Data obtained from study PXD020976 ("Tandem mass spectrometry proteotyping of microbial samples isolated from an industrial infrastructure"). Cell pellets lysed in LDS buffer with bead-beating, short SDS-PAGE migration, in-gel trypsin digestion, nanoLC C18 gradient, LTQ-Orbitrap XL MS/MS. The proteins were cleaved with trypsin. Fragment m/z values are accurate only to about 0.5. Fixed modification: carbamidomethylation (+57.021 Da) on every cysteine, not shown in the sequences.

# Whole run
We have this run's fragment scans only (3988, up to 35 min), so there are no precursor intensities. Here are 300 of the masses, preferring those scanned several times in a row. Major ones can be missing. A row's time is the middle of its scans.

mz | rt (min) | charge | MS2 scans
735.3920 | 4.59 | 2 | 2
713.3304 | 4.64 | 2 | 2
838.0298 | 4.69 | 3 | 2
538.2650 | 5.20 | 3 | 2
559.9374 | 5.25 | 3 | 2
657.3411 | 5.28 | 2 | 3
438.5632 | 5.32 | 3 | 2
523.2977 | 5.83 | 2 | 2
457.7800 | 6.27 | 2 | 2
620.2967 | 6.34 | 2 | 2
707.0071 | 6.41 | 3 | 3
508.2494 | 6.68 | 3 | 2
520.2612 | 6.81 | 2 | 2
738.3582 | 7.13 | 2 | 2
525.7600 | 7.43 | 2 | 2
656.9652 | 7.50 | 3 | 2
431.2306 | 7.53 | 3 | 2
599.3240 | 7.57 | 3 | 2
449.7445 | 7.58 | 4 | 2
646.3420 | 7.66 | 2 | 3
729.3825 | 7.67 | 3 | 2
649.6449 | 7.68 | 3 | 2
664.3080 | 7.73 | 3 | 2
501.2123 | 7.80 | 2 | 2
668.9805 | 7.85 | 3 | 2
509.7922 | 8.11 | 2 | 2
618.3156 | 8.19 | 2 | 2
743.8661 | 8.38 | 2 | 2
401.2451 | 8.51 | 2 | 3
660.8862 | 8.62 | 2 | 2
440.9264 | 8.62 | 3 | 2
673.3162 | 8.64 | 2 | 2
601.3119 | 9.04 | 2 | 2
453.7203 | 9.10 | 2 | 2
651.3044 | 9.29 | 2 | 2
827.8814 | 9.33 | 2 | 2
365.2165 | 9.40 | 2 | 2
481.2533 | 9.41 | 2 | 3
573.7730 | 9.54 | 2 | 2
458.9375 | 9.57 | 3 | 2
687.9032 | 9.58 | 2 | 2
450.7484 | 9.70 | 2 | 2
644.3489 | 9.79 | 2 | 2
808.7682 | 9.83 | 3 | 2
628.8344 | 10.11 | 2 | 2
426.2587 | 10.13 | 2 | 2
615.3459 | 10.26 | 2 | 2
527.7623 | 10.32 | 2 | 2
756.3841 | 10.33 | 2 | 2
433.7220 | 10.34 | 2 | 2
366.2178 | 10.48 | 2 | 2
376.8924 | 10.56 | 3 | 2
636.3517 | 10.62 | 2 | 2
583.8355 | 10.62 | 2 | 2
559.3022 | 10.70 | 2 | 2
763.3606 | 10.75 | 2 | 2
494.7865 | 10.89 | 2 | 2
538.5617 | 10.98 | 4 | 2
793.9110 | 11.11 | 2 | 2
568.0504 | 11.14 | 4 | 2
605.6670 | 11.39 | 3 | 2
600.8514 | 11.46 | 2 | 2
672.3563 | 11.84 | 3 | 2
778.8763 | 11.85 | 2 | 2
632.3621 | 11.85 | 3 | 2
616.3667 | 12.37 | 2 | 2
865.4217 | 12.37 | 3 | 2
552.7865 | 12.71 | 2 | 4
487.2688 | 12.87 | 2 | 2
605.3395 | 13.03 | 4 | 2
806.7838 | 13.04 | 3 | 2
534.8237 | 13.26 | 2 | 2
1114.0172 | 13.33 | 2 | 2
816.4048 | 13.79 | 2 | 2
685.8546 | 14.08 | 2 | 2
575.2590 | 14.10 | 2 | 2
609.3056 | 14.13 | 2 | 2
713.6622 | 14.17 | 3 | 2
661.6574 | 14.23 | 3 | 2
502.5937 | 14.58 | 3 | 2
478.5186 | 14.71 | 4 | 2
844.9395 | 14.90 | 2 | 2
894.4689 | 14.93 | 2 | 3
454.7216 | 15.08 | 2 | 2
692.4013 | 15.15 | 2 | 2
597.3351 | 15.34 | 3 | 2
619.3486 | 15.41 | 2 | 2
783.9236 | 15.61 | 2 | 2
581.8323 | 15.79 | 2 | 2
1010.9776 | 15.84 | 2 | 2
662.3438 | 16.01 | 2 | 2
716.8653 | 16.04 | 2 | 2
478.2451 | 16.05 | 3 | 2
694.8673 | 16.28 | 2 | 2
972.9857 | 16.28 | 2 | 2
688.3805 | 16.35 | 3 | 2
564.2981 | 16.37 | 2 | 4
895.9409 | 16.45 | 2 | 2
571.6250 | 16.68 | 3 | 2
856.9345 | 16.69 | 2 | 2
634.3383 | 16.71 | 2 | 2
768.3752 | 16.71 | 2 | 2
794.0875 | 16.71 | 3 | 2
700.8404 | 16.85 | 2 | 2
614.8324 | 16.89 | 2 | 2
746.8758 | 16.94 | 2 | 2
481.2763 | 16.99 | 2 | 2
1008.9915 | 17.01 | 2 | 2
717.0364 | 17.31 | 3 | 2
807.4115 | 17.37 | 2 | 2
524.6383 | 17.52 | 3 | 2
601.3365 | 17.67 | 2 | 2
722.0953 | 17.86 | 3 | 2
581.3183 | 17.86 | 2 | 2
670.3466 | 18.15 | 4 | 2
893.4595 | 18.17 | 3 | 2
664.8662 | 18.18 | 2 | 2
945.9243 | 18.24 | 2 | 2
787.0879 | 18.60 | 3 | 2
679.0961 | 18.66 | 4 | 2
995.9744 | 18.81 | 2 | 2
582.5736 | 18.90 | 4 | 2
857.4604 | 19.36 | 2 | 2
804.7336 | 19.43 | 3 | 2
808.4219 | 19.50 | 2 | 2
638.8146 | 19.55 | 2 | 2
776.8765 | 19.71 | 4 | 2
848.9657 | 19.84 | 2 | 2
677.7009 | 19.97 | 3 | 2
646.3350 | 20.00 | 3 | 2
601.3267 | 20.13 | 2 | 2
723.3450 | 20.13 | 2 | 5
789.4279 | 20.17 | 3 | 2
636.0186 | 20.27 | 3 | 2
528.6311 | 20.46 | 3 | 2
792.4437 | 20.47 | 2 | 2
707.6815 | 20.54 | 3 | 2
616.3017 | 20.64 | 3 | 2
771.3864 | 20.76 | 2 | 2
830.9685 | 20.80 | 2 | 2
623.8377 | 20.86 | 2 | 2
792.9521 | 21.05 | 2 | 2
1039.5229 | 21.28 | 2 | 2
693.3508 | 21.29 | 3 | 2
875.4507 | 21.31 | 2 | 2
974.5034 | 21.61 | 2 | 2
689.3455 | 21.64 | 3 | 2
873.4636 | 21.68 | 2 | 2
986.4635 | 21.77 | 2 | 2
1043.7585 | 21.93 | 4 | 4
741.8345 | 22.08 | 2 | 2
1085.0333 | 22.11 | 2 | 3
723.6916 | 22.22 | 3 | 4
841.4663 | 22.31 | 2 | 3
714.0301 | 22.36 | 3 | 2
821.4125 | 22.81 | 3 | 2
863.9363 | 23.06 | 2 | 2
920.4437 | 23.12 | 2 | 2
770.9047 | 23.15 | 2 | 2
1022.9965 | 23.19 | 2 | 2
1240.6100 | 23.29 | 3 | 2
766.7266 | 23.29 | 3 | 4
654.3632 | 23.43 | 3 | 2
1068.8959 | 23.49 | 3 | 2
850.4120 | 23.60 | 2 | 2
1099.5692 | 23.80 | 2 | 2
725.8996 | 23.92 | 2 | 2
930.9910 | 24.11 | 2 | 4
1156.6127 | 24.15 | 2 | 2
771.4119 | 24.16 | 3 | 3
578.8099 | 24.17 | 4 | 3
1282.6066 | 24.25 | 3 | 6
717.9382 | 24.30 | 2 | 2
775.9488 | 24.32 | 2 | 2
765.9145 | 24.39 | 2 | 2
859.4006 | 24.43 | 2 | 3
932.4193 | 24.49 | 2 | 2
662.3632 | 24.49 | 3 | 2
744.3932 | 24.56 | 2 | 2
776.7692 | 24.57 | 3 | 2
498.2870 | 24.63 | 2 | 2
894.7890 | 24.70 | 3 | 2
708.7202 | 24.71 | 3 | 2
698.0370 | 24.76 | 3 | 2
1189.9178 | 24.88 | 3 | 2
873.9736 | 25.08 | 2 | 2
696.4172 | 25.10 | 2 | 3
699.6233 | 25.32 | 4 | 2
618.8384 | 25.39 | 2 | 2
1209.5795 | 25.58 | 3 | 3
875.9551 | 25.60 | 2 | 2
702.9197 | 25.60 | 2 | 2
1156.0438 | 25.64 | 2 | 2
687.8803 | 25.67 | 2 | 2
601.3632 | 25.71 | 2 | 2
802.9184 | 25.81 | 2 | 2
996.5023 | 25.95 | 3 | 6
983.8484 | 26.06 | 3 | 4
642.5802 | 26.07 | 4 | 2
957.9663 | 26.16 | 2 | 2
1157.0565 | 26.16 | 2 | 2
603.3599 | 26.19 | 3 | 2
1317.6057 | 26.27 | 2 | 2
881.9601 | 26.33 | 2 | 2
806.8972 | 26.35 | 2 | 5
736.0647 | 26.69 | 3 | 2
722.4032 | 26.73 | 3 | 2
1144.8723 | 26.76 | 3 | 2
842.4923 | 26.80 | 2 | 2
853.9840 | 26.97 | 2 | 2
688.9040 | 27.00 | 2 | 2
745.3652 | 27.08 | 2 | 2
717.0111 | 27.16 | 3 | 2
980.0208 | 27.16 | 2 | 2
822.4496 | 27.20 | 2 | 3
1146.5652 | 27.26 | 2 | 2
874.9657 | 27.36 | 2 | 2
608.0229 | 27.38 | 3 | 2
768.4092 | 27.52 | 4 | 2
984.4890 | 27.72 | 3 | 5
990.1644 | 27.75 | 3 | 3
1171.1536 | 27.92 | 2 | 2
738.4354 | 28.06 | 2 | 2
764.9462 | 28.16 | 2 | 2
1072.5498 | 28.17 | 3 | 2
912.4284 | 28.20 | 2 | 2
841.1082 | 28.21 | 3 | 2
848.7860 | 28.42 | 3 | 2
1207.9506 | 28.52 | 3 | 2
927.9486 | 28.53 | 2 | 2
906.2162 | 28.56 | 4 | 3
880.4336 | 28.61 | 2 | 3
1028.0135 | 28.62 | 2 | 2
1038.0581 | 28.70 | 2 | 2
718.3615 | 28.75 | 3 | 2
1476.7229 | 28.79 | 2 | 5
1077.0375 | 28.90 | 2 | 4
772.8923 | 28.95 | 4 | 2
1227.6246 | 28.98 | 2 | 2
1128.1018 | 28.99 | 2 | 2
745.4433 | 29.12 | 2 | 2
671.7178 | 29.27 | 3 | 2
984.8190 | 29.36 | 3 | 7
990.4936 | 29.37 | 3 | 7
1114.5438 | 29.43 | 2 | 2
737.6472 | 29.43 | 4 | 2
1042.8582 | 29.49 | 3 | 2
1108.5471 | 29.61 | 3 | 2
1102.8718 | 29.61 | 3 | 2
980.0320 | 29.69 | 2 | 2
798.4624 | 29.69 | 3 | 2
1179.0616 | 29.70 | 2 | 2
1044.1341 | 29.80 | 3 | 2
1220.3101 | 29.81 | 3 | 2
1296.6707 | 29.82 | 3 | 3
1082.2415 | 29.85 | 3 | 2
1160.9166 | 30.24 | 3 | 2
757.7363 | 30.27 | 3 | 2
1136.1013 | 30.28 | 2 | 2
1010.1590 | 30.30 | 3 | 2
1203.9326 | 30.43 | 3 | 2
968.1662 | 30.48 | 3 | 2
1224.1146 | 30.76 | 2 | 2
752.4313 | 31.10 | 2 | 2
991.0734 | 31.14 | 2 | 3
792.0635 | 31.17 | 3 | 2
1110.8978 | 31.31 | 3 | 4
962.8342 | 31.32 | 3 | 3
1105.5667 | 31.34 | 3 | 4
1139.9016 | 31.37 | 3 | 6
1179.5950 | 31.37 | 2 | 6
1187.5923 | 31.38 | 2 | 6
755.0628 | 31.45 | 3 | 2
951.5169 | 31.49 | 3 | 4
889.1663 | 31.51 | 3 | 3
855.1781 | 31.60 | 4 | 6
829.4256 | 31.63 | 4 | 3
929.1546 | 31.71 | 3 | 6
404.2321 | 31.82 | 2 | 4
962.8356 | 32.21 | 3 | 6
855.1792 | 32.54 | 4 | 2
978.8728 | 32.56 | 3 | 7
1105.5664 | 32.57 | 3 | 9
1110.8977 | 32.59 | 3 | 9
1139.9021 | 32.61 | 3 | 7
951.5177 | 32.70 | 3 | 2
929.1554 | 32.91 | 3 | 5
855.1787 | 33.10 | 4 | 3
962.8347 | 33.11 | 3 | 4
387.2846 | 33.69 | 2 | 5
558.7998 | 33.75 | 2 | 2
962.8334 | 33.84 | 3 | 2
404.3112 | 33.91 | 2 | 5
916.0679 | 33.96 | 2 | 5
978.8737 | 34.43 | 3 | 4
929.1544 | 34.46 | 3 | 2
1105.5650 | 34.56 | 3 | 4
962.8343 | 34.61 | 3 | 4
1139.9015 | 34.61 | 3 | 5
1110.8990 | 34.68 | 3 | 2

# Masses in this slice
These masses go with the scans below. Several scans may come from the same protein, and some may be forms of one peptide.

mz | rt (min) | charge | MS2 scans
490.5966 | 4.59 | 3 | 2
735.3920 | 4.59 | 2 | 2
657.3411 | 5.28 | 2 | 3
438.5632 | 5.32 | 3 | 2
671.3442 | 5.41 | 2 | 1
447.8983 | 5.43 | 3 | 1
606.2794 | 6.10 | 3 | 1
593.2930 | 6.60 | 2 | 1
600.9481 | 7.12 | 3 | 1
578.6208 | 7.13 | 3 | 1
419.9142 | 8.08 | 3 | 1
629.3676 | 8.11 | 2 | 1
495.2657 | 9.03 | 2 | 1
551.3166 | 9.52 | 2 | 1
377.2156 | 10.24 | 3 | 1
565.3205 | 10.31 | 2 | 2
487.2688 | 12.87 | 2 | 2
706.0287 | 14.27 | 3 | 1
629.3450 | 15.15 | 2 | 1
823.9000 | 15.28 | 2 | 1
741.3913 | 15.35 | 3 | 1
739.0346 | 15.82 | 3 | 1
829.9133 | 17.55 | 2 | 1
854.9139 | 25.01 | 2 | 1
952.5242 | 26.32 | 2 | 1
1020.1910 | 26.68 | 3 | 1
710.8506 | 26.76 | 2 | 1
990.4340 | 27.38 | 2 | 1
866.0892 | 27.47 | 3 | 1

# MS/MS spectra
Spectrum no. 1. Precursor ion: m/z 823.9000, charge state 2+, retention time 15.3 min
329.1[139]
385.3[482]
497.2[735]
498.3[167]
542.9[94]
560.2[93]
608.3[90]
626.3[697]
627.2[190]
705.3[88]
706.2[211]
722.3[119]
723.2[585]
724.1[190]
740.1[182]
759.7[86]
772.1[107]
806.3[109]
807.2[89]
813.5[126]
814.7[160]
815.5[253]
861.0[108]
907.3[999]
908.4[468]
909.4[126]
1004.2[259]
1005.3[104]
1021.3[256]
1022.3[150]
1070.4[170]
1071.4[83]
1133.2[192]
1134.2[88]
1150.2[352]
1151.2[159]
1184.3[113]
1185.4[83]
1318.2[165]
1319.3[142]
Identified fragments:
* 329.1 = y3
* 497.2 = y5
* 498.3 = y5 isotope
* 560.2 = b6-17
* 626.3 = y6
* 627.2 = y6 isotope
* 722.3 = y7-17 or b7-18
* 723.2 = b7-17
* 724.1 = b7-17 isotope
* 740.1 = b7
* 814.7 = p-18^2
* 907.3 = y9
* 908.4 = y9 isotope
* 1004.2 = b10-17
* 1005.3 = b10-17 isotope
* 1021.3 = b10
* 1022.3 = b10 isotope
* 1070.4 = y10
* 1071.4 = y10 isotope
* 1133.2 = b11-17
* 1134.2 = b11-17 isotope
* 1150.2 = b11
* 1151.2 = b11 isotope
* 1184.3 = y11
* 1185.4 = y11 isotope
Potential peptides:
- GYGNANYPAIEPAPGR (0.90)
From: Poly(3-hydroxyalkanoate) polymerase subunit PhaC (phaC_2, A0ABN9HYR0, Ralstonia pickettii)

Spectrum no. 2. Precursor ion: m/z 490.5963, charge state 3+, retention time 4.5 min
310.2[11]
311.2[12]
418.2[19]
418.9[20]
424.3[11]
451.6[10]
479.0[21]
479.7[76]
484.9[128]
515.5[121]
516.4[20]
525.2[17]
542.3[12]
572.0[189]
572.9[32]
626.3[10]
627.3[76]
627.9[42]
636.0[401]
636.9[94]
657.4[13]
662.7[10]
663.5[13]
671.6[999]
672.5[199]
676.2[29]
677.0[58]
Identified fragments:
* 479.7 = y7^2
* 484.9 = p-18^3
* 515.5 = y8^2
* 572.0 = y9^2
* 636.0 = y10^2
* 671.6 = y11^2
Potential peptides:
- KAQIACQQPNRR (0.99)
From: OmpA family protein (GJQ57_20120, A0A7X2LCD6, Ralstonia pickettii)

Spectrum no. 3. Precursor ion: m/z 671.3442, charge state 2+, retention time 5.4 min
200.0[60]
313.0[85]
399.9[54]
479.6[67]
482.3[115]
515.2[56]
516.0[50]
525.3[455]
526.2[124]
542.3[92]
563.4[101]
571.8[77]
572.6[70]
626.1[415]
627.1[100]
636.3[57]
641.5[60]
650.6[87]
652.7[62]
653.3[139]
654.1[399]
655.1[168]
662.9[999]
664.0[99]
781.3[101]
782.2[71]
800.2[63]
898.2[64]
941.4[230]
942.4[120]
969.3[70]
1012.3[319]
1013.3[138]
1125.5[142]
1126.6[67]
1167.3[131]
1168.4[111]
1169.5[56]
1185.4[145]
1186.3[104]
Against scan 2, the neutral mass is about 128.09 Da lighter. Recurring here: that scan's y7^2, y8^2 and y9^2.
Identified fragments:
* 200.0 = b2
* 313.0 = b3
* 399.9 = y6^2
* 479.6 = y7^2
* 515.2 = y8^2
* 525.3 = y4-17
* 526.2 = y4-17 isotope
* 542.3 = y4
* 571.8 = y9^2
* 653.3 = y5-17
* 654.1 = b6-18
* 655.1 = b6-18 isotope
* 781.3 = y6-17
* 800.2 = b7
* 941.4 = y7-17
* 942.4 = y7-17 isotope
* 1012.3 = y8-17
* 1013.3 = y8-17 isotope
* 1125.5 = y9-17
* 1126.6 = y9-17 isotope
* 1167.3 = b10
* 1168.4 = b10 isotope
Potential peptides:
- AQIACQQPNRR (0.99)
From: OmpA family protein (GJQ57_20120, A0A7X2LCD6, Ralstonia pickettii)

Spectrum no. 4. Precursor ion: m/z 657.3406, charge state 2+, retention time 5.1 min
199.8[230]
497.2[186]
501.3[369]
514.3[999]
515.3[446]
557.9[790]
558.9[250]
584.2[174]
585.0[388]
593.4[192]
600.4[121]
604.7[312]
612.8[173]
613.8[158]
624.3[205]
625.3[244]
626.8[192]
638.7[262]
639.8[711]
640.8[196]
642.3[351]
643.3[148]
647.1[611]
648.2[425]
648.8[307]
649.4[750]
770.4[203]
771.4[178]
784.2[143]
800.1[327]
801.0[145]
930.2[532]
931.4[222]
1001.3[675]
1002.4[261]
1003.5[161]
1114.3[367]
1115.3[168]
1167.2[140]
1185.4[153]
Identified fragments: none
Potential peptides: no confident match

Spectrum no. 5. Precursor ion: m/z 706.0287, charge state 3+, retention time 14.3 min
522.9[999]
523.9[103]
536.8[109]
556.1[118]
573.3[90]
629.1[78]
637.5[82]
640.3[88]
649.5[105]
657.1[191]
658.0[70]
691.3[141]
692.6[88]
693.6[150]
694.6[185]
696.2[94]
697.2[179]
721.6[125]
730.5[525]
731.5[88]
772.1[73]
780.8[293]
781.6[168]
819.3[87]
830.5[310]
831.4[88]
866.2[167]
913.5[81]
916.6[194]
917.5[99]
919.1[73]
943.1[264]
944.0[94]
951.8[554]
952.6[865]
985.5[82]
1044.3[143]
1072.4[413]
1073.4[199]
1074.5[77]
Identified fragments:
* 522.9 = y10^2
* 536.8 = b11^2
* 556.1 = b6
* 573.3 = y11^2
* 637.5 = y12^2
* 640.3 = b13-18^2 or b7-17
* 649.5 = b13^2
* 657.1 = b7
* 658.0 = b7 isotope
* 691.3 = y6
* 696.2 = b8-18
* 697.2 = b8-17
* 730.5 = y14^2
* 780.8 = y15^2
* 819.3 = y8
* 830.5 = y16^2
* 866.2 = y17^2
* 916.6 = y18^2
* 951.8 = y19^2
* 985.5 = b20^2
* 1044.3 = y10
* 1072.4 = b11
* 1073.4 = b11 isotope
Potential peptides:
- NVATAVTGEKTPQGAMDNLAK (0.99)
From: ABC transporter substrate-binding protein (DEE74_27185, A0A2P4RFE7, Ralstonia pickettii)

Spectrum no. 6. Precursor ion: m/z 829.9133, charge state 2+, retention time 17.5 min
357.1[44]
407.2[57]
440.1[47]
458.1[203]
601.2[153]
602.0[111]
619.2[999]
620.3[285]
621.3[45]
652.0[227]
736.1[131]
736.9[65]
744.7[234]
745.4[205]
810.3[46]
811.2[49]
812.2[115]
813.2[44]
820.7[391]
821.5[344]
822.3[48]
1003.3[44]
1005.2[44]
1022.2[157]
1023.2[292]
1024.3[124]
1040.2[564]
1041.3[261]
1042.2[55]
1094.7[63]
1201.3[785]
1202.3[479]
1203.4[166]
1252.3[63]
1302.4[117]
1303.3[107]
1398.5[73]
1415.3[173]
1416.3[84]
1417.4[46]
Identified fragments:
* 357.1 = b3
* 407.2 = y3
* 440.1 = b4-18
* 458.1 = b4
* 601.2 = y11^2 or y5-18
* 619.2 = y5
* 620.3 = y5 isotope
* 652.0 = y12^2
* 744.7 = y13^2
* 810.3 = b8-17
* 820.7 = p-18^2
* 1003.3 = y9
* 1022.2 = b10-18
* 1023.2 = b10-17
* 1024.3 = b10-17 isotope
* 1040.2 = b10
* 1041.3 = b10 isotope
* 1201.3 = y11
* 1202.3 = y11 isotope
* 1252.3 = b12
* 1302.4 = y12
* 1303.3 = y12 isotope
* 1398.5 = b13-17
* 1415.3 = b13
* 1416.3 = b13 isotope
Potential peptides:
- VAWTPTGNNVPDYPK (0.99)
From: ABC transporter substrate-binding protein (DEE74_27185, A0A2P4RFE7, Ralstonia pickettii)

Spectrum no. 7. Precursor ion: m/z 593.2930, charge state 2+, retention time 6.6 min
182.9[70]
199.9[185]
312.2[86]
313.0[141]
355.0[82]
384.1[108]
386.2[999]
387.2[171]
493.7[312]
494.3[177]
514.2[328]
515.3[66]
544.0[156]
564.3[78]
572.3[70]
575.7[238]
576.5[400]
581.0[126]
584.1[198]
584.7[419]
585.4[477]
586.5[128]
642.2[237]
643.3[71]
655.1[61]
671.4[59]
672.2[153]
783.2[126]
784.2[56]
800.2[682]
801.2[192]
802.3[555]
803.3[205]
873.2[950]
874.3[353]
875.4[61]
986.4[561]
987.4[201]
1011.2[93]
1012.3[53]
Compared with scan 3, the neutral mass is about 156.10 Da lighter. Recurring here: that scan's b2, b3 and b7. Shifted by that mass, divided by the ion's charge: scan 3's b10 to 1011.2 (b9 here), y4 to 386.2 (y3 here), y9^2 to 493.7 (y8^2 here).
Identified fragments:
* 182.9 = b2-17
* 199.9 = b2
* 313.0 = b3
* 384.1 = b4
* 386.2 = y3
* 387.2 = y3 isotope
* 493.7 = y8^2
* 514.2 = y4
* 515.3 = y4 isotope
* 544.0 = b5
* 584.1 = p-18^2
* 642.2 = y5
* 643.3 = y5 isotope
* 655.1 = b6-17
* 672.2 = b6
* 783.2 = b7-17
* 784.2 = b7-17 isotope
* 800.2 = b7
* 801.2 = b7 isotope
* 802.3 = y6
* 803.3 = y6 isotope
* 873.2 = y7
* 874.3 = y7 isotope
* 986.4 = y8
* 987.4 = y8 isotope
* 1011.2 = b9
* 1012.3 = b9 isotope
Potential peptides:
- AQIACQQPNR (0.99)
From: OmpA family protein (GJQ57_20120, A0A7X2LCD6, Ralstonia pickettii)

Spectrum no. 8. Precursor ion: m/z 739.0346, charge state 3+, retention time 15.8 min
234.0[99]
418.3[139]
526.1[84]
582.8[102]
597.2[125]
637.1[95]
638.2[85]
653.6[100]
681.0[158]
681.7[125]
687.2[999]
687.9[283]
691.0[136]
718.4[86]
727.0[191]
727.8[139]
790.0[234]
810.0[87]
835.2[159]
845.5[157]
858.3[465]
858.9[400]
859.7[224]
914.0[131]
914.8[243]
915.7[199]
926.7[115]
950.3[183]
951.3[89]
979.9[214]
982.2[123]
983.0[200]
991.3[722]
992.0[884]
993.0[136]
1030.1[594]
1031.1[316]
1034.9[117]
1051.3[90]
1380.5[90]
Identified fragments:
* 234.0 = y2
* 418.3 = b8^2 or y7^2
* 526.1 = y4
* 582.8 = y10^2
* 597.2 = y5
* 637.1 = b6
* 681.7 = b13-18^2 or y12-18^2
* 687.2 = y18^3
* 691.0 = b13^2 or y12^2
* 790.0 = y14^2
* 810.0 = b15^2
* 835.2 = y7 or b8
* 845.5 = b16^2
* 858.3 = y15^2
* 914.8 = y16^2
* 926.7 = b17^2
* 950.3 = y8
* 951.3 = y8 isotope
* 979.9 = y17^2
* 982.2 = b18-18^2
* 991.3 = b18^2
* 1030.1 = y18^2
* 1034.9 = b19^2
* 1051.3 = b10
* 1380.5 = y12 or b13
Potential peptides:
- GVTEIHVVSETLDTHAYESK (0.99)
From: ABC transporter substrate-binding protein (DEE74_27185, A0A2P4RFE7, Ralstonia pickettii)

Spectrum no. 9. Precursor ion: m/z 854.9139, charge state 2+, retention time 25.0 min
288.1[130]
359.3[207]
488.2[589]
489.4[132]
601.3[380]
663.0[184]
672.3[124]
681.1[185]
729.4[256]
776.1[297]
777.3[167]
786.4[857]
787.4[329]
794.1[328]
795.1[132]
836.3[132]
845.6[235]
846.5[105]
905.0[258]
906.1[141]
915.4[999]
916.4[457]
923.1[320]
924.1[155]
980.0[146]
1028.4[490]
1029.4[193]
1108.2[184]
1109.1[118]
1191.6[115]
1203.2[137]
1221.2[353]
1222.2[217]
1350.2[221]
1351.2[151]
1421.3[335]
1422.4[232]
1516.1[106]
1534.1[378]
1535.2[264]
Identified fragments:
* 288.1 = y2 or b2
* 359.3 = y3
* 488.2 = y4
* 489.4 = y4 isotope
* 601.3 = y5
* 663.0 = b5-18
* 672.3 = y6
* 681.1 = b5
* 729.4 = y7
* 776.1 = b6-18
* 777.3 = b6-18 isotope
* 786.4 = y8
* 787.4 = y8 isotope
* 794.1 = b6
* 795.1 = b6 isotope
* 845.6 = p-18^2
* 905.0 = b7-18
* 906.1 = b7-18 isotope
* 915.4 = y9
* 916.4 = y9 isotope
* 923.1 = b7
* 924.1 = b7 isotope
* 980.0 = b8
* 1028.4 = y10
* 1029.4 = y10 isotope
* 1108.2 = b10
* 1109.1 = b10 isotope
* 1191.6 = y11
* 1203.2 = b11-18
* 1221.2 = b11
* 1222.2 = b11 isotope
* 1421.3 = y13 or b13
Potential peptides:
- TWDDYIEGGAIEAIR (0.99)
From: Poly(3-hydroxyalkanoate) polymerase subunit PhaC (phaC_2, A0ABN9HYR0, Ralstonia pickettii)

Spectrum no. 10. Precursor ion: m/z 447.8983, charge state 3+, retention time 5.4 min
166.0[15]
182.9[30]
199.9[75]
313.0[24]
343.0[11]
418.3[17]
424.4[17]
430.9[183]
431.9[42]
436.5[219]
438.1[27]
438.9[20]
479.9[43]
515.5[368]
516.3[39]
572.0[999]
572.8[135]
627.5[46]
The same neutral mass as scan 3, in a different charge state and at about the same time. The peaks in common include that scan's b2, y7^2, y8^2 and y9^2.
Identified fragments:
* 199.9 = b2
* 479.9 = y7^2
* 515.5 = y8^2
* 572.0 = y9^2
Potential peptides:
- AQIACQQPNRR (0.90)
From: OmpA family protein (GJQ57_20120, A0A7X2LCD6, Ralstonia pickettii)

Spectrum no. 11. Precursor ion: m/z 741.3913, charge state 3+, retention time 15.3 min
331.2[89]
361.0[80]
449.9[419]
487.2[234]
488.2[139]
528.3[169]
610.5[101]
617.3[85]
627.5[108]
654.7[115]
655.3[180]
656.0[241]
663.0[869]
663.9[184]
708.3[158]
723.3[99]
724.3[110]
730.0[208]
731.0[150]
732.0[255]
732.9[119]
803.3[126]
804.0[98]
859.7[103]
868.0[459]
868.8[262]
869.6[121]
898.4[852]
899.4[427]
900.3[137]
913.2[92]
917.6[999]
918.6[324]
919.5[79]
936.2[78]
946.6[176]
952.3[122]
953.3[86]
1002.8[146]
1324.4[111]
Identified fragments:
* 331.2 = y3
* 361.0 = a4
* 449.9 = y9^2
* 487.2 = y5
* 617.3 = b6
* 627.5 = b12^2
* 655.3 = y13^2
* 663.0 = b13^2
* 868.0 = y17^2
* 898.4 = y9
* 899.4 = y9 isotope
* 913.2 = b9
* 917.6 = y18^2
* 946.6 = b19^2
* 1002.8 = y20^2
* 1324.4 = b13
Potential peptides:
- MSGIVEKPAPENAPSNLGVVGR (0.90)
From: UTP--glucose-1-phosphate uridylyltransferase (galU, A0A7X2HLR6, Ralstonia pickettii)

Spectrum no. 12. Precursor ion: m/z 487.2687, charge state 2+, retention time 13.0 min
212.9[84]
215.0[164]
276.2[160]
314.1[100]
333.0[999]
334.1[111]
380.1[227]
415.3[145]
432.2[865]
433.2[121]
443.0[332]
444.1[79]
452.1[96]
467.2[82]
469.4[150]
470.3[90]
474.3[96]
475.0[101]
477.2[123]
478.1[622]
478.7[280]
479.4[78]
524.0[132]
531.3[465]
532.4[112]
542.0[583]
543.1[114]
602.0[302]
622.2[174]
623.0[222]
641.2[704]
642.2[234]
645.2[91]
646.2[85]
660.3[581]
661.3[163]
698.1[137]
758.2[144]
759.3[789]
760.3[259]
Identified fragments:
* 215.0 = b2
* 276.2 = y2
* 314.1 = b3
* 333.0 = y3
* 432.2 = y4
* 433.2 = y4 isotope
* 443.0 = b4
* 444.1 = b4 isotope
* 478.1 = p-18^2
* 524.0 = b5-18
* 531.3 = y5
* 532.4 = y5 isotope
* 542.0 = b5
* 543.1 = b5 isotope
* 641.2 = b6
* 642.2 = b6 isotope
* 660.3 = y6
* 661.3 = y6 isotope
* 698.1 = b7
* 759.3 = y7
* 760.3 = y7 isotope
Potential peptides:
- VDVEVVGTR (0.99)
From: OmpA family protein (GJQ57_20120, A0A7X2LCD6, Ralstonia pickettii)

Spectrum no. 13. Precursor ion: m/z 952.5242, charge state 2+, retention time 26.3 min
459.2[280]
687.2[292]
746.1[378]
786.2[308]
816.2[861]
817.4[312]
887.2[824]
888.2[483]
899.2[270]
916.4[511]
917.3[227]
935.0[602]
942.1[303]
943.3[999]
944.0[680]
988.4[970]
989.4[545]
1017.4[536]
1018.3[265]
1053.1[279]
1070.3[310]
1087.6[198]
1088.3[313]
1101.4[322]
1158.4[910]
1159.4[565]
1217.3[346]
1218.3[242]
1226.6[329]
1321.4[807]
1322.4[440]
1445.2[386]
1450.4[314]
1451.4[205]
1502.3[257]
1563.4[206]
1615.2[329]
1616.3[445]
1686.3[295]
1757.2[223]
Identified fragments:
* 459.2 = y5
* 687.2 = y7
* 746.1 = b6
* 786.2 = b7-17
* 816.2 = y8
* 817.4 = y8 isotope
* 887.2 = y9
* 888.2 = y9 isotope
* 899.2 = b8-17
* 916.4 = b8
* 917.3 = b8 isotope
* 943.3 = p-18^2
* 988.4 = y10
* 989.4 = y10 isotope
* 1017.4 = b9
* 1018.3 = b9 isotope
* 1070.3 = b10-18
* 1088.3 = b10
* 1101.4 = y11
* 1158.4 = y12
* 1159.4 = y12 isotope
* 1217.3 = b11
* 1218.3 = b11 isotope
* 1321.4 = y13
* 1322.4 = y13 isotope
* 1450.4 = y14
* 1451.4 = y14 isotope
* 1563.4 = y15
Potential peptides:
- QIVLEYGLTAEDLGLAAK (0.99)
From: DNA-binding protein Bv3F (R38712_05234, A0ABM9IVV1, Ralstonia pickettii)

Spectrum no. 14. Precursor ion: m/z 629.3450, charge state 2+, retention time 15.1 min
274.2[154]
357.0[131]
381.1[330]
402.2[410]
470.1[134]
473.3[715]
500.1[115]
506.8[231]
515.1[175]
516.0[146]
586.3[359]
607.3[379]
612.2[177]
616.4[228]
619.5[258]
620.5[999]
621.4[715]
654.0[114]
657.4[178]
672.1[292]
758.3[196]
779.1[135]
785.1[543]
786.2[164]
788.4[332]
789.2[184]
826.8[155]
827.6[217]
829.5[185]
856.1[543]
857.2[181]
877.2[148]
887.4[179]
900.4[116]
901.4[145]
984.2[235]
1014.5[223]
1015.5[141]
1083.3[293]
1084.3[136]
Identified fragments:
* 274.2 = y2
* 402.2 = y3
* 473.3 = y4
* 500.1 = b5
* 586.3 = y5
* 620.5 = p-18^2
* 657.4 = y6
* 672.1 = b7
* 758.3 = y7
* 785.1 = b8
* 786.2 = b8 isotope
* 856.1 = b9
* 857.2 = b9 isotope
* 887.4 = y8
* 984.2 = b10
* 1083.3 = b11
* 1084.3 = b11 isotope
Potential peptides:
- AAEVETAIAQVR (0.99)
From: DNA-binding protein Bv3F (R38712_05234, A0ABM9IVV1, Ralstonia pickettii)

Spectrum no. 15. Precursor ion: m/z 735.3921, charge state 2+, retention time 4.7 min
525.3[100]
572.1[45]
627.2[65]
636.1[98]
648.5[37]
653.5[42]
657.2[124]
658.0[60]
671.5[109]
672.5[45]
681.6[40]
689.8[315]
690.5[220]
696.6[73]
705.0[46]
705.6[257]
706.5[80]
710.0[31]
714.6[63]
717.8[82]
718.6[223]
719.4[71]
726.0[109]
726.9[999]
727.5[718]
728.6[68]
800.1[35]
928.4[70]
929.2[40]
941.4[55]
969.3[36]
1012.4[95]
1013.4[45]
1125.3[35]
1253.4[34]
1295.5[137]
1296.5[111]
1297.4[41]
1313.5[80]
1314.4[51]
The same neutral mass as scan 2, at another charge and at about the same time. The peaks in common include that scan's y9^2, y10^2 and y11^2.
Identified fragments:
* 525.3 = y4-17
* 572.1 = y9^2
* 636.1 = y10^2
* 653.5 = y5-17
* 671.5 = y11^2
* 726.9 = p-18^2
* 928.4 = b8
* 929.2 = b8 isotope
* 941.4 = y7-17
* 1012.4 = y8-17
* 1013.4 = y8-17 isotope
* 1295.5 = b11
* 1296.5 = b11 isotope
Potential peptides:
- KAQIACQQPNRR (0.99)
From: OmpA family protein (GJQ57_20120, A0A7X2LCD6, Ralstonia pickettii)

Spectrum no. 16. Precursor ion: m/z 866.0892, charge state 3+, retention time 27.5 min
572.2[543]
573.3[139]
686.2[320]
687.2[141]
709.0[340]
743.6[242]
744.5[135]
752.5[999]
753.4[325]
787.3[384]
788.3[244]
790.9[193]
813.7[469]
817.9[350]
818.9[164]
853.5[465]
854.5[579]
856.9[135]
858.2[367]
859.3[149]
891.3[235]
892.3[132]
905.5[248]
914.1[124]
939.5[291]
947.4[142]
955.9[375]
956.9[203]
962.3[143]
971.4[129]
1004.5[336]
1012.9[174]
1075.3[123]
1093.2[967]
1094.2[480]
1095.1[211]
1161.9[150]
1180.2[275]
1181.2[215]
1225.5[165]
Identified fragments:
* 572.2 = y5
* 573.3 = y5 isotope
* 686.2 = y6
* 687.2 = y6 isotope
* 709.0 = y13^2
* 752.5 = y14^2
* 787.3 = y7
* 788.3 = y7 isotope
* 813.7 = b15^2
* 817.9 = y15^2
* 853.5 = y16^2
* 858.2 = y8
* 859.3 = y8 isotope
* 891.3 = b8
* 892.3 = b8 isotope
* 905.5 = b17^2
* 939.5 = y18^2
* 955.9 = b18^2
* 962.3 = b9
* 971.4 = y9
* 1012.9 = b19^2
* 1075.3 = b10-18
* 1161.9 = b22^2
* 1225.5 = b23^2 or y23^2
Potential peptides:
- FAVSQWTAAMSPSNFLATNPEAQK (0.90)
From: Poly(3-hydroxyalkanoate) polymerase subunit PhaC (phaC_2, A0ABN9HYR0, Ralstonia pickettii)

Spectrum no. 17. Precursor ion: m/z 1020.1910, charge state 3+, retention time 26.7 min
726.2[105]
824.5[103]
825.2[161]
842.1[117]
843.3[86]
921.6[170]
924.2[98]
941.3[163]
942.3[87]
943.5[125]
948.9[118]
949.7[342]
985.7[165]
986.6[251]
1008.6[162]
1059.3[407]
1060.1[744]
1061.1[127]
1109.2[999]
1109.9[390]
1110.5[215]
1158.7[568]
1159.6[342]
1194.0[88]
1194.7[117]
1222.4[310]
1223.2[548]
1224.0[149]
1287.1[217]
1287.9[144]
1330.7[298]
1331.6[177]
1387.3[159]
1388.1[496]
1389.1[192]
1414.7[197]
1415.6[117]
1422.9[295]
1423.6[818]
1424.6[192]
Identified fragments:
* 921.6 = y15^2
* 941.3 = b10
* 942.3 = b10 isotope
* 1059.3 = y17^2
* 1109.2 = y18^2
* 1158.7 = y19^2
* 1222.4 = y21^2
* 1287.1 = y22^2
* 1330.7 = y23^2
* 1388.1 = y24^2
* 1423.6 = y25^2
Potential peptides:
- NVANSEGAVVFENDYFQLIQYKPLTAK (0.99)
From: Poly(3-hydroxyalkanoate) polymerase subunit PhaC (phaC_2, A0ABN9HYR0, Ralstonia pickettii)

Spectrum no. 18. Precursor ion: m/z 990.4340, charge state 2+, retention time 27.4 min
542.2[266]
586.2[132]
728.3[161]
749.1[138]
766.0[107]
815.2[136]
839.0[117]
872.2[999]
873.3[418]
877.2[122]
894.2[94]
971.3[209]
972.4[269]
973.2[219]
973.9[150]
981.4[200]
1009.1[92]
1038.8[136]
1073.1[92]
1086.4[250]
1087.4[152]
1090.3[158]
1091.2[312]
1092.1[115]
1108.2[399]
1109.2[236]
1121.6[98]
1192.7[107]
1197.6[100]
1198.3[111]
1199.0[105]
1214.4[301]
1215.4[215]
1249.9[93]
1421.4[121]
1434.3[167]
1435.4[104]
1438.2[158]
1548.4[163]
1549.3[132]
Identified fragments:
* 542.2 = y4
* 586.2 = b6-17
* 728.3 = y5
* 749.1 = b7-17
* 766.0 = b7
* 815.2 = y6
* 839.0 = y14^2
* 872.2 = y7
* 873.3 = y7 isotope
* 877.2 = b8-17
* 894.2 = b8
* 971.3 = y8
* 981.4 = p-18^2
* 1009.1 = b9
* 1086.4 = y9
* 1087.4 = y9 isotope
* 1090.3 = b10-18
* 1091.2 = b10-17
* 1092.1 = b10-17 isotope
* 1108.2 = b10
* 1109.2 = b10 isotope
* 1214.4 = y10
* 1215.4 = y10 isotope
* 1421.4 = b13-17
* 1434.3 = y12
* 1435.4 = y12 isotope
* 1438.2 = b13
* 1548.4 = y13
* 1549.3 = y13 isotope
Potential peptides:
- DGMQNGYQDVGSWTFFK (0.99)
From: ABC transporter substrate-binding protein (DEE74_27185, A0A2P4RFE7, Ralstonia pickettii)

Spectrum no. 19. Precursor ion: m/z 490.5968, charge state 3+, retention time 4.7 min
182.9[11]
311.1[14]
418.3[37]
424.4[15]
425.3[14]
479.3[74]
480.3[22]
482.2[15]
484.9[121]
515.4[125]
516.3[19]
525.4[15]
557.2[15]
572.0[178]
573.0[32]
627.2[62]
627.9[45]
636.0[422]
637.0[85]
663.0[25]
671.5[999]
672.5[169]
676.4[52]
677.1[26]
The same neutral mass as scan 15, in a different charge state and at about the same time. Shared peaks include scan 15's y9^2, y10^2 and y11^2.
Identified fragments:
* 484.9 = p-18^3
* 515.4 = y8^2
* 572.0 = y9^2
* 636.0 = y10^2
* 671.5 = y11^2
Potential peptides:
- KAQIACQQPNRR (0.99)
From: OmpA family protein (GJQ57_20120, A0A7X2LCD6, Ralstonia pickettii)

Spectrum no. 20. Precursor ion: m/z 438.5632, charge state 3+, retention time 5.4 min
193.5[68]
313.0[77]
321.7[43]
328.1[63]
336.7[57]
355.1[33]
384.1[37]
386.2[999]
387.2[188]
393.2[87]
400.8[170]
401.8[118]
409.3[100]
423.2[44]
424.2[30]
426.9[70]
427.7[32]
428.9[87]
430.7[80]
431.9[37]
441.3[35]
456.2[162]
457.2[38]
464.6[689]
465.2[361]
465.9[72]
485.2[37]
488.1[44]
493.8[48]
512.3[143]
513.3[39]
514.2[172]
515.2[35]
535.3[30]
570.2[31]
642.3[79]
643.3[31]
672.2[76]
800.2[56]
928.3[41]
Against scan 7, this peptide measures about 128.10 Da heavier. Recurring here: that scan's y3, y4, y5 and y8^2. Moved by the same mass: that scan's b3 to 441.3 (b4 here), b4 to 512.3 (b5 here), b5 to 672.2 (b6 here), b6 to 800.2 (b7 here), b7 to 928.3 (b8 here).
Identified fragments:
* 321.7 = y5^2
* 336.7 = b6^2
* 386.2 = y3
* 387.2 = y3 isotope
* 393.2 = y6-17^2
* 400.8 = b7^2
* 423.2 = b4-18
* 428.9 = y7-17^2
* 441.3 = b4
* 456.2 = b8-17^2 or b8-18^2
* 464.6 = b8^2
* 493.8 = y8^2
* 512.3 = b5
* 514.2 = y4
* 515.2 = y4 isotope
* 570.2 = b10^2
* 642.3 = y5
* 643.3 = y5 isotope
* 672.2 = b6
* 800.2 = b7
* 928.3 = b8
Potential peptides:
- KAQIACQQPNR (0.99)
From: OmpA family protein (GJQ57_20120, A0A7X2LCD6, Ralstonia pickettii)

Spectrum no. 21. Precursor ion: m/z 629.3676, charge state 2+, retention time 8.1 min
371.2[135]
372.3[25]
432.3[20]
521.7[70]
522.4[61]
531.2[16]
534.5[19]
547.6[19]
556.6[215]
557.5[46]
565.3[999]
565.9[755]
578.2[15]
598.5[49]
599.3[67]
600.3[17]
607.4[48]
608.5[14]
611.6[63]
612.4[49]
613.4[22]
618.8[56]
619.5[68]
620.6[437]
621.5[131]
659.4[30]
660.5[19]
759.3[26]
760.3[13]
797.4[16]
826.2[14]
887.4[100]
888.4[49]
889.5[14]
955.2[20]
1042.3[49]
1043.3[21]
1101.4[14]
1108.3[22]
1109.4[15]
Identified fragments:
* 371.2 = b3
* 372.3 = b3 isotope
* 556.6 = b10^2
* 599.3 = b5
* 600.3 = b5 isotope
* 620.6 = p-18^2
* 659.4 = y6
* 797.4 = b7
* 887.4 = y8
* 888.4 = y8 isotope
Potential peptides:
- RVDVEVVGTRK (0.98)
From: OmpA family protein (GJQ57_20120, A0A7X2LCD6, Ralstonia pickettii)

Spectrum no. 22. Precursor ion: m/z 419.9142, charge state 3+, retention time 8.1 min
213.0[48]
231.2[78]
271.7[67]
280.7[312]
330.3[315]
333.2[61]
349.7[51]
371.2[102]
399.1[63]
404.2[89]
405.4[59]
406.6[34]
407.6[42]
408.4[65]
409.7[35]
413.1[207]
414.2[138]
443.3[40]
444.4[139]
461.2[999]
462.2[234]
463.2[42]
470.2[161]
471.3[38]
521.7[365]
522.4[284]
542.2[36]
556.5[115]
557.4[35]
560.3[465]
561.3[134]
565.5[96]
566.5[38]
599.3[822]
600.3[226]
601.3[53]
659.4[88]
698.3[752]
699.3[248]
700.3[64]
The same neutral mass as scan 21, in a different charge state and at about the same time. Shared peaks include scan 21's b3, b5, b10^2 and y6.
Identified fragments:
* 231.2 = y4^2
* 280.7 = y5^2
* 330.3 = y6^2
* 349.7 = b6^2
* 371.2 = b3
* 404.2 = y3
* 443.3 = y4-18
* 444.4 = y8^2
* 461.2 = y4
* 462.2 = y4 isotope
* 470.2 = b4
* 471.3 = b4 isotope
* 556.5 = b10^2
* 560.3 = y5
* 561.3 = y5 isotope
* 599.3 = b5
* 600.3 = b5 isotope
* 659.4 = y6
* 698.3 = b6
* 699.3 = b6 isotope
Potential peptides:
- RVDVEVVGTRK (0.99)
From: OmpA family protein (GJQ57_20120, A0A7X2LCD6, Ralstonia pickettii)

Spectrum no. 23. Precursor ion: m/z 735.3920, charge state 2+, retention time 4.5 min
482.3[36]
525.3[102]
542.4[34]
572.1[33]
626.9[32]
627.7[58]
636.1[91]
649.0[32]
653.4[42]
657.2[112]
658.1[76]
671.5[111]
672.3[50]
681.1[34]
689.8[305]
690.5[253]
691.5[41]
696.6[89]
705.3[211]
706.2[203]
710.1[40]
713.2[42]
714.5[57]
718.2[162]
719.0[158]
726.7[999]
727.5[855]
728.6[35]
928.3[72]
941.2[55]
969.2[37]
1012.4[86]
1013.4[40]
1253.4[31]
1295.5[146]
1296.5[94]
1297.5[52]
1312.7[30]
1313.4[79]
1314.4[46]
The same precursor as scan 15 and at about the same time. Shared peaks include that scan's b8, b11, y10^2 and y11^2.
Identified fragments:
* 542.4 = y4
* 636.1 = y10^2
* 671.5 = y11^2
* 726.7 = p-18^2
* 928.3 = b8
* 941.2 = y7-17
* 1012.4 = y8-17
* 1013.4 = y8-17 isotope
* 1253.4 = y10-17
* 1295.5 = b11
* 1296.5 = b11 isotope
Potential peptides:
- KAQIACQQPNRR (0.99)
From: OmpA family protein (GJQ57_20120, A0A7X2LCD6, Ralstonia pickettii)

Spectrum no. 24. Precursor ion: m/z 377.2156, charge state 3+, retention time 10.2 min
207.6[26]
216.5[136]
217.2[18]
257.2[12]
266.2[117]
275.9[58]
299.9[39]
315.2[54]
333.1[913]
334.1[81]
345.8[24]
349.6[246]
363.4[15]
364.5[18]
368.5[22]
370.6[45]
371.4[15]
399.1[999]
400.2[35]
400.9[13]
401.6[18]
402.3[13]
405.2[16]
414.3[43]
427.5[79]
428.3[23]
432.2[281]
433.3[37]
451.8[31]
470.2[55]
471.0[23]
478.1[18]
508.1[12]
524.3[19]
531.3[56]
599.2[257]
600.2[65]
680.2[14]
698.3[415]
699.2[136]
Relative to scan 22, the neutral mass is about 128.10 Da lighter. Shared peaks include scan 22's b4, b5, b6 and b6^2. Moved by the same mass, divided by the ion's charge: that scan's y4 to 333.1 (y3 here), y5 to 432.2 (y4 here), y5^2 to 216.5 (y4^2 here), y6 to 531.3 (y5 here), y6^2 to 266.2 (y5^2 here).
Identified fragments:
* 216.5 = y4^2
* 266.2 = y5^2
* 315.2 = y3-18
* 333.1 = y3
* 349.6 = b6^2
* 399.1 = b7^2
* 432.2 = y4
* 433.3 = y4 isotope
* 470.2 = b4
* 471.0 = b4 isotope
* 531.3 = y5
* 599.2 = b5
* 600.2 = b5 isotope
* 698.3 = b6
* 699.2 = b6 isotope
Potential peptides:
- RVDVEVVGTR (0.99)
From: OmpA family protein (GJQ57_20120, A0A7X2LCD6, Ralstonia pickettii)

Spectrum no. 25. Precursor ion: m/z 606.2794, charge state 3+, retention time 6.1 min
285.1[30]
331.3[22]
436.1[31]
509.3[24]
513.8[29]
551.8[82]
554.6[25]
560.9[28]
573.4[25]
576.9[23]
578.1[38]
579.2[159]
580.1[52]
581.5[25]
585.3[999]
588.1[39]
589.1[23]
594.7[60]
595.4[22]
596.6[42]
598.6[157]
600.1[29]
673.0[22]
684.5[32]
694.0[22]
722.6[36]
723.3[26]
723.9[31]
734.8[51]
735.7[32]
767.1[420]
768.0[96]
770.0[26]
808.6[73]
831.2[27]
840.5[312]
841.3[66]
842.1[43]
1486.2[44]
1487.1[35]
Identified fragments:
* 285.1 = b2
* 331.3 = y2
* 436.1 = y8^2
* 509.3 = b10^2
* 585.3 = b12-18^2
* 673.0 = y13^2
* 723.3 = y14^2
* 734.8 = b15-18^2
* 767.1 = y15^2
* 840.5 = y16^2
Potential peptides:
- HM(ox)STGESAEAVAPSDRR (0.99)
From: Poly(3-hydroxyalkanoate) polymerase subunit PhaC (phaC_2, A0ABN9HYR0, Ralstonia pickettii)

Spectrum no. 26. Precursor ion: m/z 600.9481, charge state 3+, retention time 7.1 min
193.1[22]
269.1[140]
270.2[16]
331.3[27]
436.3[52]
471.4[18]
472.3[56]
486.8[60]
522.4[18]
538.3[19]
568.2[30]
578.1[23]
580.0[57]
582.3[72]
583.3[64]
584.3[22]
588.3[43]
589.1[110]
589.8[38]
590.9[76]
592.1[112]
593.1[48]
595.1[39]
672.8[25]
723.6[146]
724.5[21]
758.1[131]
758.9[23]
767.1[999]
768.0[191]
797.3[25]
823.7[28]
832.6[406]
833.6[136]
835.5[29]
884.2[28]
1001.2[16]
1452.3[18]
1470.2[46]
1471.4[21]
Compared with scan 25, the neutral mass is about 15.99 Da lighter. Shared peaks include that scan's y2, y8^2, y13^2, y14^2 and y15^2. Shifted by that mass, divided by the ion's charge: that scan's b2 to 269.1, y16^2 to 832.6.
Identified fragments:
* 269.1 = b2
* 331.3 = y2
* 436.3 = y8^2
* 580.0 = y11^2
* 595.1 = p-18^3
* 672.8 = y13^2
* 723.6 = y14^2
* 758.1 = y15-18^2
* 767.1 = y15^2
* 832.6 = y16^2
Potential peptides:
- HMSTGESAEAVAPSDRR (0.99)
From: Poly(3-hydroxyalkanoate) polymerase subunit PhaC (phaC_2, A0ABN9HYR0, Ralstonia pickettii)

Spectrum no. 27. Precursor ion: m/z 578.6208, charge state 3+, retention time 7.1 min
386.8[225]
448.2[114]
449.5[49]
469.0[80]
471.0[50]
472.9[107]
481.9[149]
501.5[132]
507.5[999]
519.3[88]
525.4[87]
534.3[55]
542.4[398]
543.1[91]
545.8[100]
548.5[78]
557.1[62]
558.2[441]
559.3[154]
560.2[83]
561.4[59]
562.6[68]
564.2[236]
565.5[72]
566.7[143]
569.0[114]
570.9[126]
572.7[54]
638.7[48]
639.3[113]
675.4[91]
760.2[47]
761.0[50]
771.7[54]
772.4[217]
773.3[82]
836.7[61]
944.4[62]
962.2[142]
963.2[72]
Identified fragments:
* 386.8 = y8^2
* 448.2 = y4
* 469.0 = y13^3
* 472.9 = b8-18^2
* 481.9 = b8^2
* 507.5 = y14^3
* 519.3 = y5
* 545.8 = y15^3
* 558.2 = y6-18
* 570.9 = b10-18^2
* 638.7 = y12^2
* 675.4 = y7
* 760.2 = y14^2
* 772.4 = y8
* 773.3 = y8 isotope
* 944.4 = b8-18
Potential peptides:
- VDDKDKCTPVGASVSR (0.90)
From: ABC transporter substrate-binding protein (DEE74_27185, A0A2P4RFE7, Ralstonia pickettii)

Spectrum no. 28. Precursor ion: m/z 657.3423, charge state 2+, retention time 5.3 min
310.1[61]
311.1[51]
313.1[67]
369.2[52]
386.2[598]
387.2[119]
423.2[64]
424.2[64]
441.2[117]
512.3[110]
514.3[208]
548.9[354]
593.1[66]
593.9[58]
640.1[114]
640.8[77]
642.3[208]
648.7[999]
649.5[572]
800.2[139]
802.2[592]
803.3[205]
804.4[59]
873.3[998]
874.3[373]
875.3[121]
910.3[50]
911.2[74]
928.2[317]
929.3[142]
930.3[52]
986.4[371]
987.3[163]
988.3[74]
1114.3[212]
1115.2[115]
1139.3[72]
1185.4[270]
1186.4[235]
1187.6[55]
The same neutral mass as scan 20, in a different charge state and at about the same time. Recurring here: scan 20's b4, b5, b7, b8, y3, y4 and y5.
Identified fragments:
* 310.1 = b3-18
* 369.2 = y3-17
* 386.2 = y3
* 387.2 = y3 isotope
* 423.2 = b4-18
* 441.2 = b4
* 512.3 = b5
* 514.3 = y4
* 593.1 = y10^2
* 642.3 = y5
* 648.7 = p-18^2
* 800.2 = b7
* 802.2 = y6
* 803.3 = y6 isotope
* 873.3 = y7
* 874.3 = y7 isotope
* 910.3 = b8-18
* 911.2 = b8-17
* 928.2 = b8
* 929.3 = b8 isotope
* 986.4 = y8
* 987.3 = y8 isotope
* 1114.3 = y9
* 1115.2 = y9 isotope
* 1139.3 = b10
* 1185.4 = y10
* 1186.4 = y10 isotope
Potential peptides:
- KAQIACQQPNR (0.99)
From: OmpA family protein (GJQ57_20120, A0A7X2LCD6, Ralstonia pickettii)

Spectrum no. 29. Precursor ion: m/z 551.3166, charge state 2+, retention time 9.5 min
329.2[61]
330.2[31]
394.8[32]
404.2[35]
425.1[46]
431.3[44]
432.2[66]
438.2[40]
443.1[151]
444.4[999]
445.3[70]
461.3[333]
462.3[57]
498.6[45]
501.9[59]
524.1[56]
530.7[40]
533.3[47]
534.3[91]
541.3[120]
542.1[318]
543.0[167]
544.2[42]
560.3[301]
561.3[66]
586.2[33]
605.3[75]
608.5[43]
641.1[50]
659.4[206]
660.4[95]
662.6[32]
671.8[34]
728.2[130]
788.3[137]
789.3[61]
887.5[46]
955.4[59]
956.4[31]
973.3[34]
Against scan 12, this peptide measures about 128.10 Da heavier. Recurring here: that scan's b4. Shifted by that mass: that scan's y2 to 404.2 (y3 here), y3 to 461.3 (y4 here), y4 to 560.3 (y5 here), y5 to 659.4 (y6 here), y6 to 788.3 (y7 here).
Identified fragments:
* 394.8 = y7^2
* 404.2 = y3
* 425.1 = b4-18
* 443.1 = b4
* 444.4 = y8^2
* 461.3 = y4
* 462.3 = y4 isotope
* 524.1 = b5-18
* 560.3 = y5
* 561.3 = y5 isotope
* 659.4 = y6
* 660.4 = y6 isotope
* 788.3 = y7
* 789.3 = y7 isotope
* 887.5 = y8
* 955.4 = b9
* 956.4 = b9 isotope
Potential peptides:
- VDVEVVGTRK (0.99)
From: OmpA family protein (GJQ57_20120, A0A7X2LCD6, Ralstonia pickettii)

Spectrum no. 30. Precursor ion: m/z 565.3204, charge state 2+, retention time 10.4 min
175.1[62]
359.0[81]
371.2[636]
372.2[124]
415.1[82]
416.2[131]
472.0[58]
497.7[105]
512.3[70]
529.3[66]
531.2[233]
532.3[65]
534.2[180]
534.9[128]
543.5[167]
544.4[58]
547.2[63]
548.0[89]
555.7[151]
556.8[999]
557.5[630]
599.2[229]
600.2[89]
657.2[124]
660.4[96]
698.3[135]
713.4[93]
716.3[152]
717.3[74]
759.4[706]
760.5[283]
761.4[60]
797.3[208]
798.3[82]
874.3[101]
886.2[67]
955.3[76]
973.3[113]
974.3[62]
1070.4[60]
Same neutral mass as scan 24, at another charge and at about the same time. Recurring here: scan 24's b5, b6 and y5.
Identified fragments:
* 175.1 = y1
* 371.2 = b3
* 372.2 = b3 isotope
* 415.1 = y4-17
* 531.2 = y5
* 532.3 = y5 isotope
* 599.2 = b5
* 600.2 = b5 isotope
* 660.4 = y6
* 698.3 = b6
* 759.4 = y7
* 760.5 = y7 isotope
* 797.3 = b7
* 798.3 = b7 isotope
* 874.3 = y8
* 973.3 = y9
* 974.3 = y9 isotope
Potential peptides:
- RVDVEVVGTR (0.99)
From: OmpA family protein (GJQ57_20120, A0A7X2LCD6, Ralstonia pickettii)

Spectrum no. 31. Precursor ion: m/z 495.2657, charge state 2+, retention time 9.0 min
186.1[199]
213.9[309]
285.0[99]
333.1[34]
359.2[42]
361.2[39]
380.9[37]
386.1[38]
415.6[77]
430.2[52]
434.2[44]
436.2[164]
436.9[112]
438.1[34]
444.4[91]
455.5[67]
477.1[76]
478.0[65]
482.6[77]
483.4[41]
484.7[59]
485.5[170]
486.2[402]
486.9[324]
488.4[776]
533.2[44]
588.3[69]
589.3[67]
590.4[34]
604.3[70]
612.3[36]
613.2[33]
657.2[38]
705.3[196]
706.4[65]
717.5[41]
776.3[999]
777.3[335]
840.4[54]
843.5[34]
Identified fragments:
* 186.1 = a2
* 213.9 = b2
* 285.0 = b3
* 333.1 = y3
* 386.1 = b4
* 434.2 = y4
* 486.2 = p-18^2
* 533.2 = y5
* 604.3 = y6
* 657.2 = b7
* 705.3 = y7
* 706.4 = y7 isotope
* 776.3 = y8
* 777.3 = y8 isotope
Potential peptides:
- NVATAVTGEK (0.99)
From: ABC transporter substrate-binding protein (DEE74_27185, A0A2P4RFE7, Ralstonia pickettii)

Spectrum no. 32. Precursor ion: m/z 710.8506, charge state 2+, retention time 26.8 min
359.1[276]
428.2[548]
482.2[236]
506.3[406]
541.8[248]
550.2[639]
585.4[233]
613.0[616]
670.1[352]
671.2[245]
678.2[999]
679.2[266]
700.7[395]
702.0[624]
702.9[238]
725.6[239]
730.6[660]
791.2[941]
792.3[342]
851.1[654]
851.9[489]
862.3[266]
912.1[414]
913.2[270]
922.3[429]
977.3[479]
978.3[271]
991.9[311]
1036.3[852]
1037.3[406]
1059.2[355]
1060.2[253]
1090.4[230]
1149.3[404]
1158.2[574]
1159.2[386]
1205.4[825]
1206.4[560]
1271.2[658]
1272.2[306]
Identified fragments:
* 482.2 = b5-17
* 550.2 = y4
* 678.2 = y5
* 679.2 = y5 isotope
* 702.0 = p-18^2
* 791.2 = y6
* 792.3 = y6 isotope
* 922.3 = y7
* 1036.3 = y8
* 1037.3 = y8 isotope
* 1149.3 = y9
Potential peptides:
- TGILNMLQDMER (0.99)
From: Poly(3-hydroxyalkanoate) polymerase subunit PhaC (phaC_2, A0ABN9HYR0, Ralstonia pickettii)

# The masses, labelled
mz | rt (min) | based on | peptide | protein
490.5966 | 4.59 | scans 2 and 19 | KAQIACQQPNRR | OmpA family protein (A0A7X2LCD6)
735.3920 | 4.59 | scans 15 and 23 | KAQIACQQPNRR | OmpA family protein (A0A7X2LCD6)
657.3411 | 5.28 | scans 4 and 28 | KAQIACQQPNR | OmpA family protein (A0A7X2LCD6)
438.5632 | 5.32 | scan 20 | KAQIACQQPNR | OmpA family protein (A0A7X2LCD6)
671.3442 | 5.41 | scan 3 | AQIACQQPNRR | OmpA family protein (A0A7X2LCD6)
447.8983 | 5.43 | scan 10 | AQIACQQPNRR | OmpA family protein (A0A7X2LCD6)
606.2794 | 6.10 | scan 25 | HM(ox)STGESAEAVAPSDRR | Poly(3-hydroxyalkanoate) polymerase subunit PhaC (A0ABN9HYR0)
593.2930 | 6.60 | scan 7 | AQIACQQPNR | OmpA family protein (A0A7X2LCD6)
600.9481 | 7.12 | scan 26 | HMSTGESAEAVAPSDRR | Poly(3-hydroxyalkanoate) polymerase subunit PhaC (A0ABN9HYR0)
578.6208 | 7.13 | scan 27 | VDDKDKCTPVGASVSR | ABC transporter substrate-binding protein (A0A2P4RFE7)
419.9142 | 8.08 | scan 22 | RVDVEVVGTRK | OmpA family protein (A0A7X2LCD6)
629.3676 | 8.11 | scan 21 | RVDVEVVGTRK | OmpA family protein (A0A7X2LCD6)
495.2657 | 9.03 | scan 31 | NVATAVTGEK | ABC transporter substrate-binding protein (A0A2P4RFE7)
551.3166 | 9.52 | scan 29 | VDVEVVGTRK | OmpA family protein (A0A7X2LCD6)
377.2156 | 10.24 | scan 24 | RVDVEVVGTR | OmpA family protein (A0A7X2LCD6)
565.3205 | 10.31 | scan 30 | RVDVEVVGTR | OmpA family protein (A0A7X2LCD6)
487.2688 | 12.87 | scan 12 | VDVEVVGTR | OmpA family protein (A0A7X2LCD6)
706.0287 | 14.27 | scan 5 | NVATAVTGEKTPQGAMDNLAK | ABC transporter substrate-binding protein (A0A2P4RFE7)
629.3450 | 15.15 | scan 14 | AAEVETAIAQVR | DNA-binding protein Bv3F (A0ABM9IVV1)
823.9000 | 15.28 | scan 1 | GYGNANYPAIEPAPGR | Poly(3-hydroxyalkanoate) polymerase subunit PhaC (A0ABN9HYR0)
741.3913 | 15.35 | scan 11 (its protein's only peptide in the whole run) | MSGIVEKPAPENAPSNLGVVGR | galU (rests on one peptide)
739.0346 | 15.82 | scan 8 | GVTEIHVVSETLDTHAYESK | ABC transporter substrate-binding protein (A0A2P4RFE7)
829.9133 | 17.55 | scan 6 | VAWTPTGNNVPDYPK | ABC transporter substrate-binding protein (A0A2P4RFE7)
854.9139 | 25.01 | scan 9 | TWDDYIEGGAIEAIR | Poly(3-hydroxyalkanoate) polymerase subunit PhaC (A0ABN9HYR0)
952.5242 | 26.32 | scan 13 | QIVLEYGLTAEDLGLAAK | DNA-binding protein Bv3F (A0ABM9IVV1)
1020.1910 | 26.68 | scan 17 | NVANSEGAVVFENDYFQLIQYKPLTAK | Poly(3-hydroxyalkanoate) polymerase subunit PhaC (A0ABN9HYR0)
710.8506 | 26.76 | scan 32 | TGILNMLQDMER | Poly(3-hydroxyalkanoate) polymerase subunit PhaC (A0ABN9HYR0)
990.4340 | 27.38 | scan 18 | DGMQNGYQDVGSWTFFK | ABC transporter substrate-binding protein (A0A2P4RFE7)
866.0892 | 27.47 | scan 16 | FAVSQWTAAMSPSNFLATNPEAQK | Poly(3-hydroxyalkanoate) polymerase subunit PhaC (A0ABN9HYR0)

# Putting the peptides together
- Scans 1, 9, 16, 17, 25, 26 and 32: 6 peptides of Poly(3-hydroxyalkanoate) polymerase subunit PhaC (phaC_2, A0ABN9HYR0, Ralstonia pickettii). These scans cover residues 93-109, 154-177, 189-200, 216-242, 296-310 and 576-591 of its 597 residues.
- Scans 2, 3, 7, 10, 12, 15, 19, 20, 21, 22, 23, 24, 28, 29 and 30: 8 peptides of OmpA family protein (GJQ57_20120, A0A7X2LCD6, Ralstonia pickettii). These scans cover residues 195-216 of its 218 residues.
- Scans 5, 6, 8, 18, 27 and 31: 6 peptides of ABC transporter substrate-binding protein (DEE74_27185, A0A2P4RFE7, Ralstonia pickettii). These scans cover residues 68-87, 291-306, 393-409, 473-487 and 495-515 of its 581 residues.
- Scans 13 and 14: 2 peptides of DNA-binding protein Bv3F (R38712_05234, A0ABM9IVV1, Ralstonia pickettii). These scans cover residues 23-52 of its 95 residues.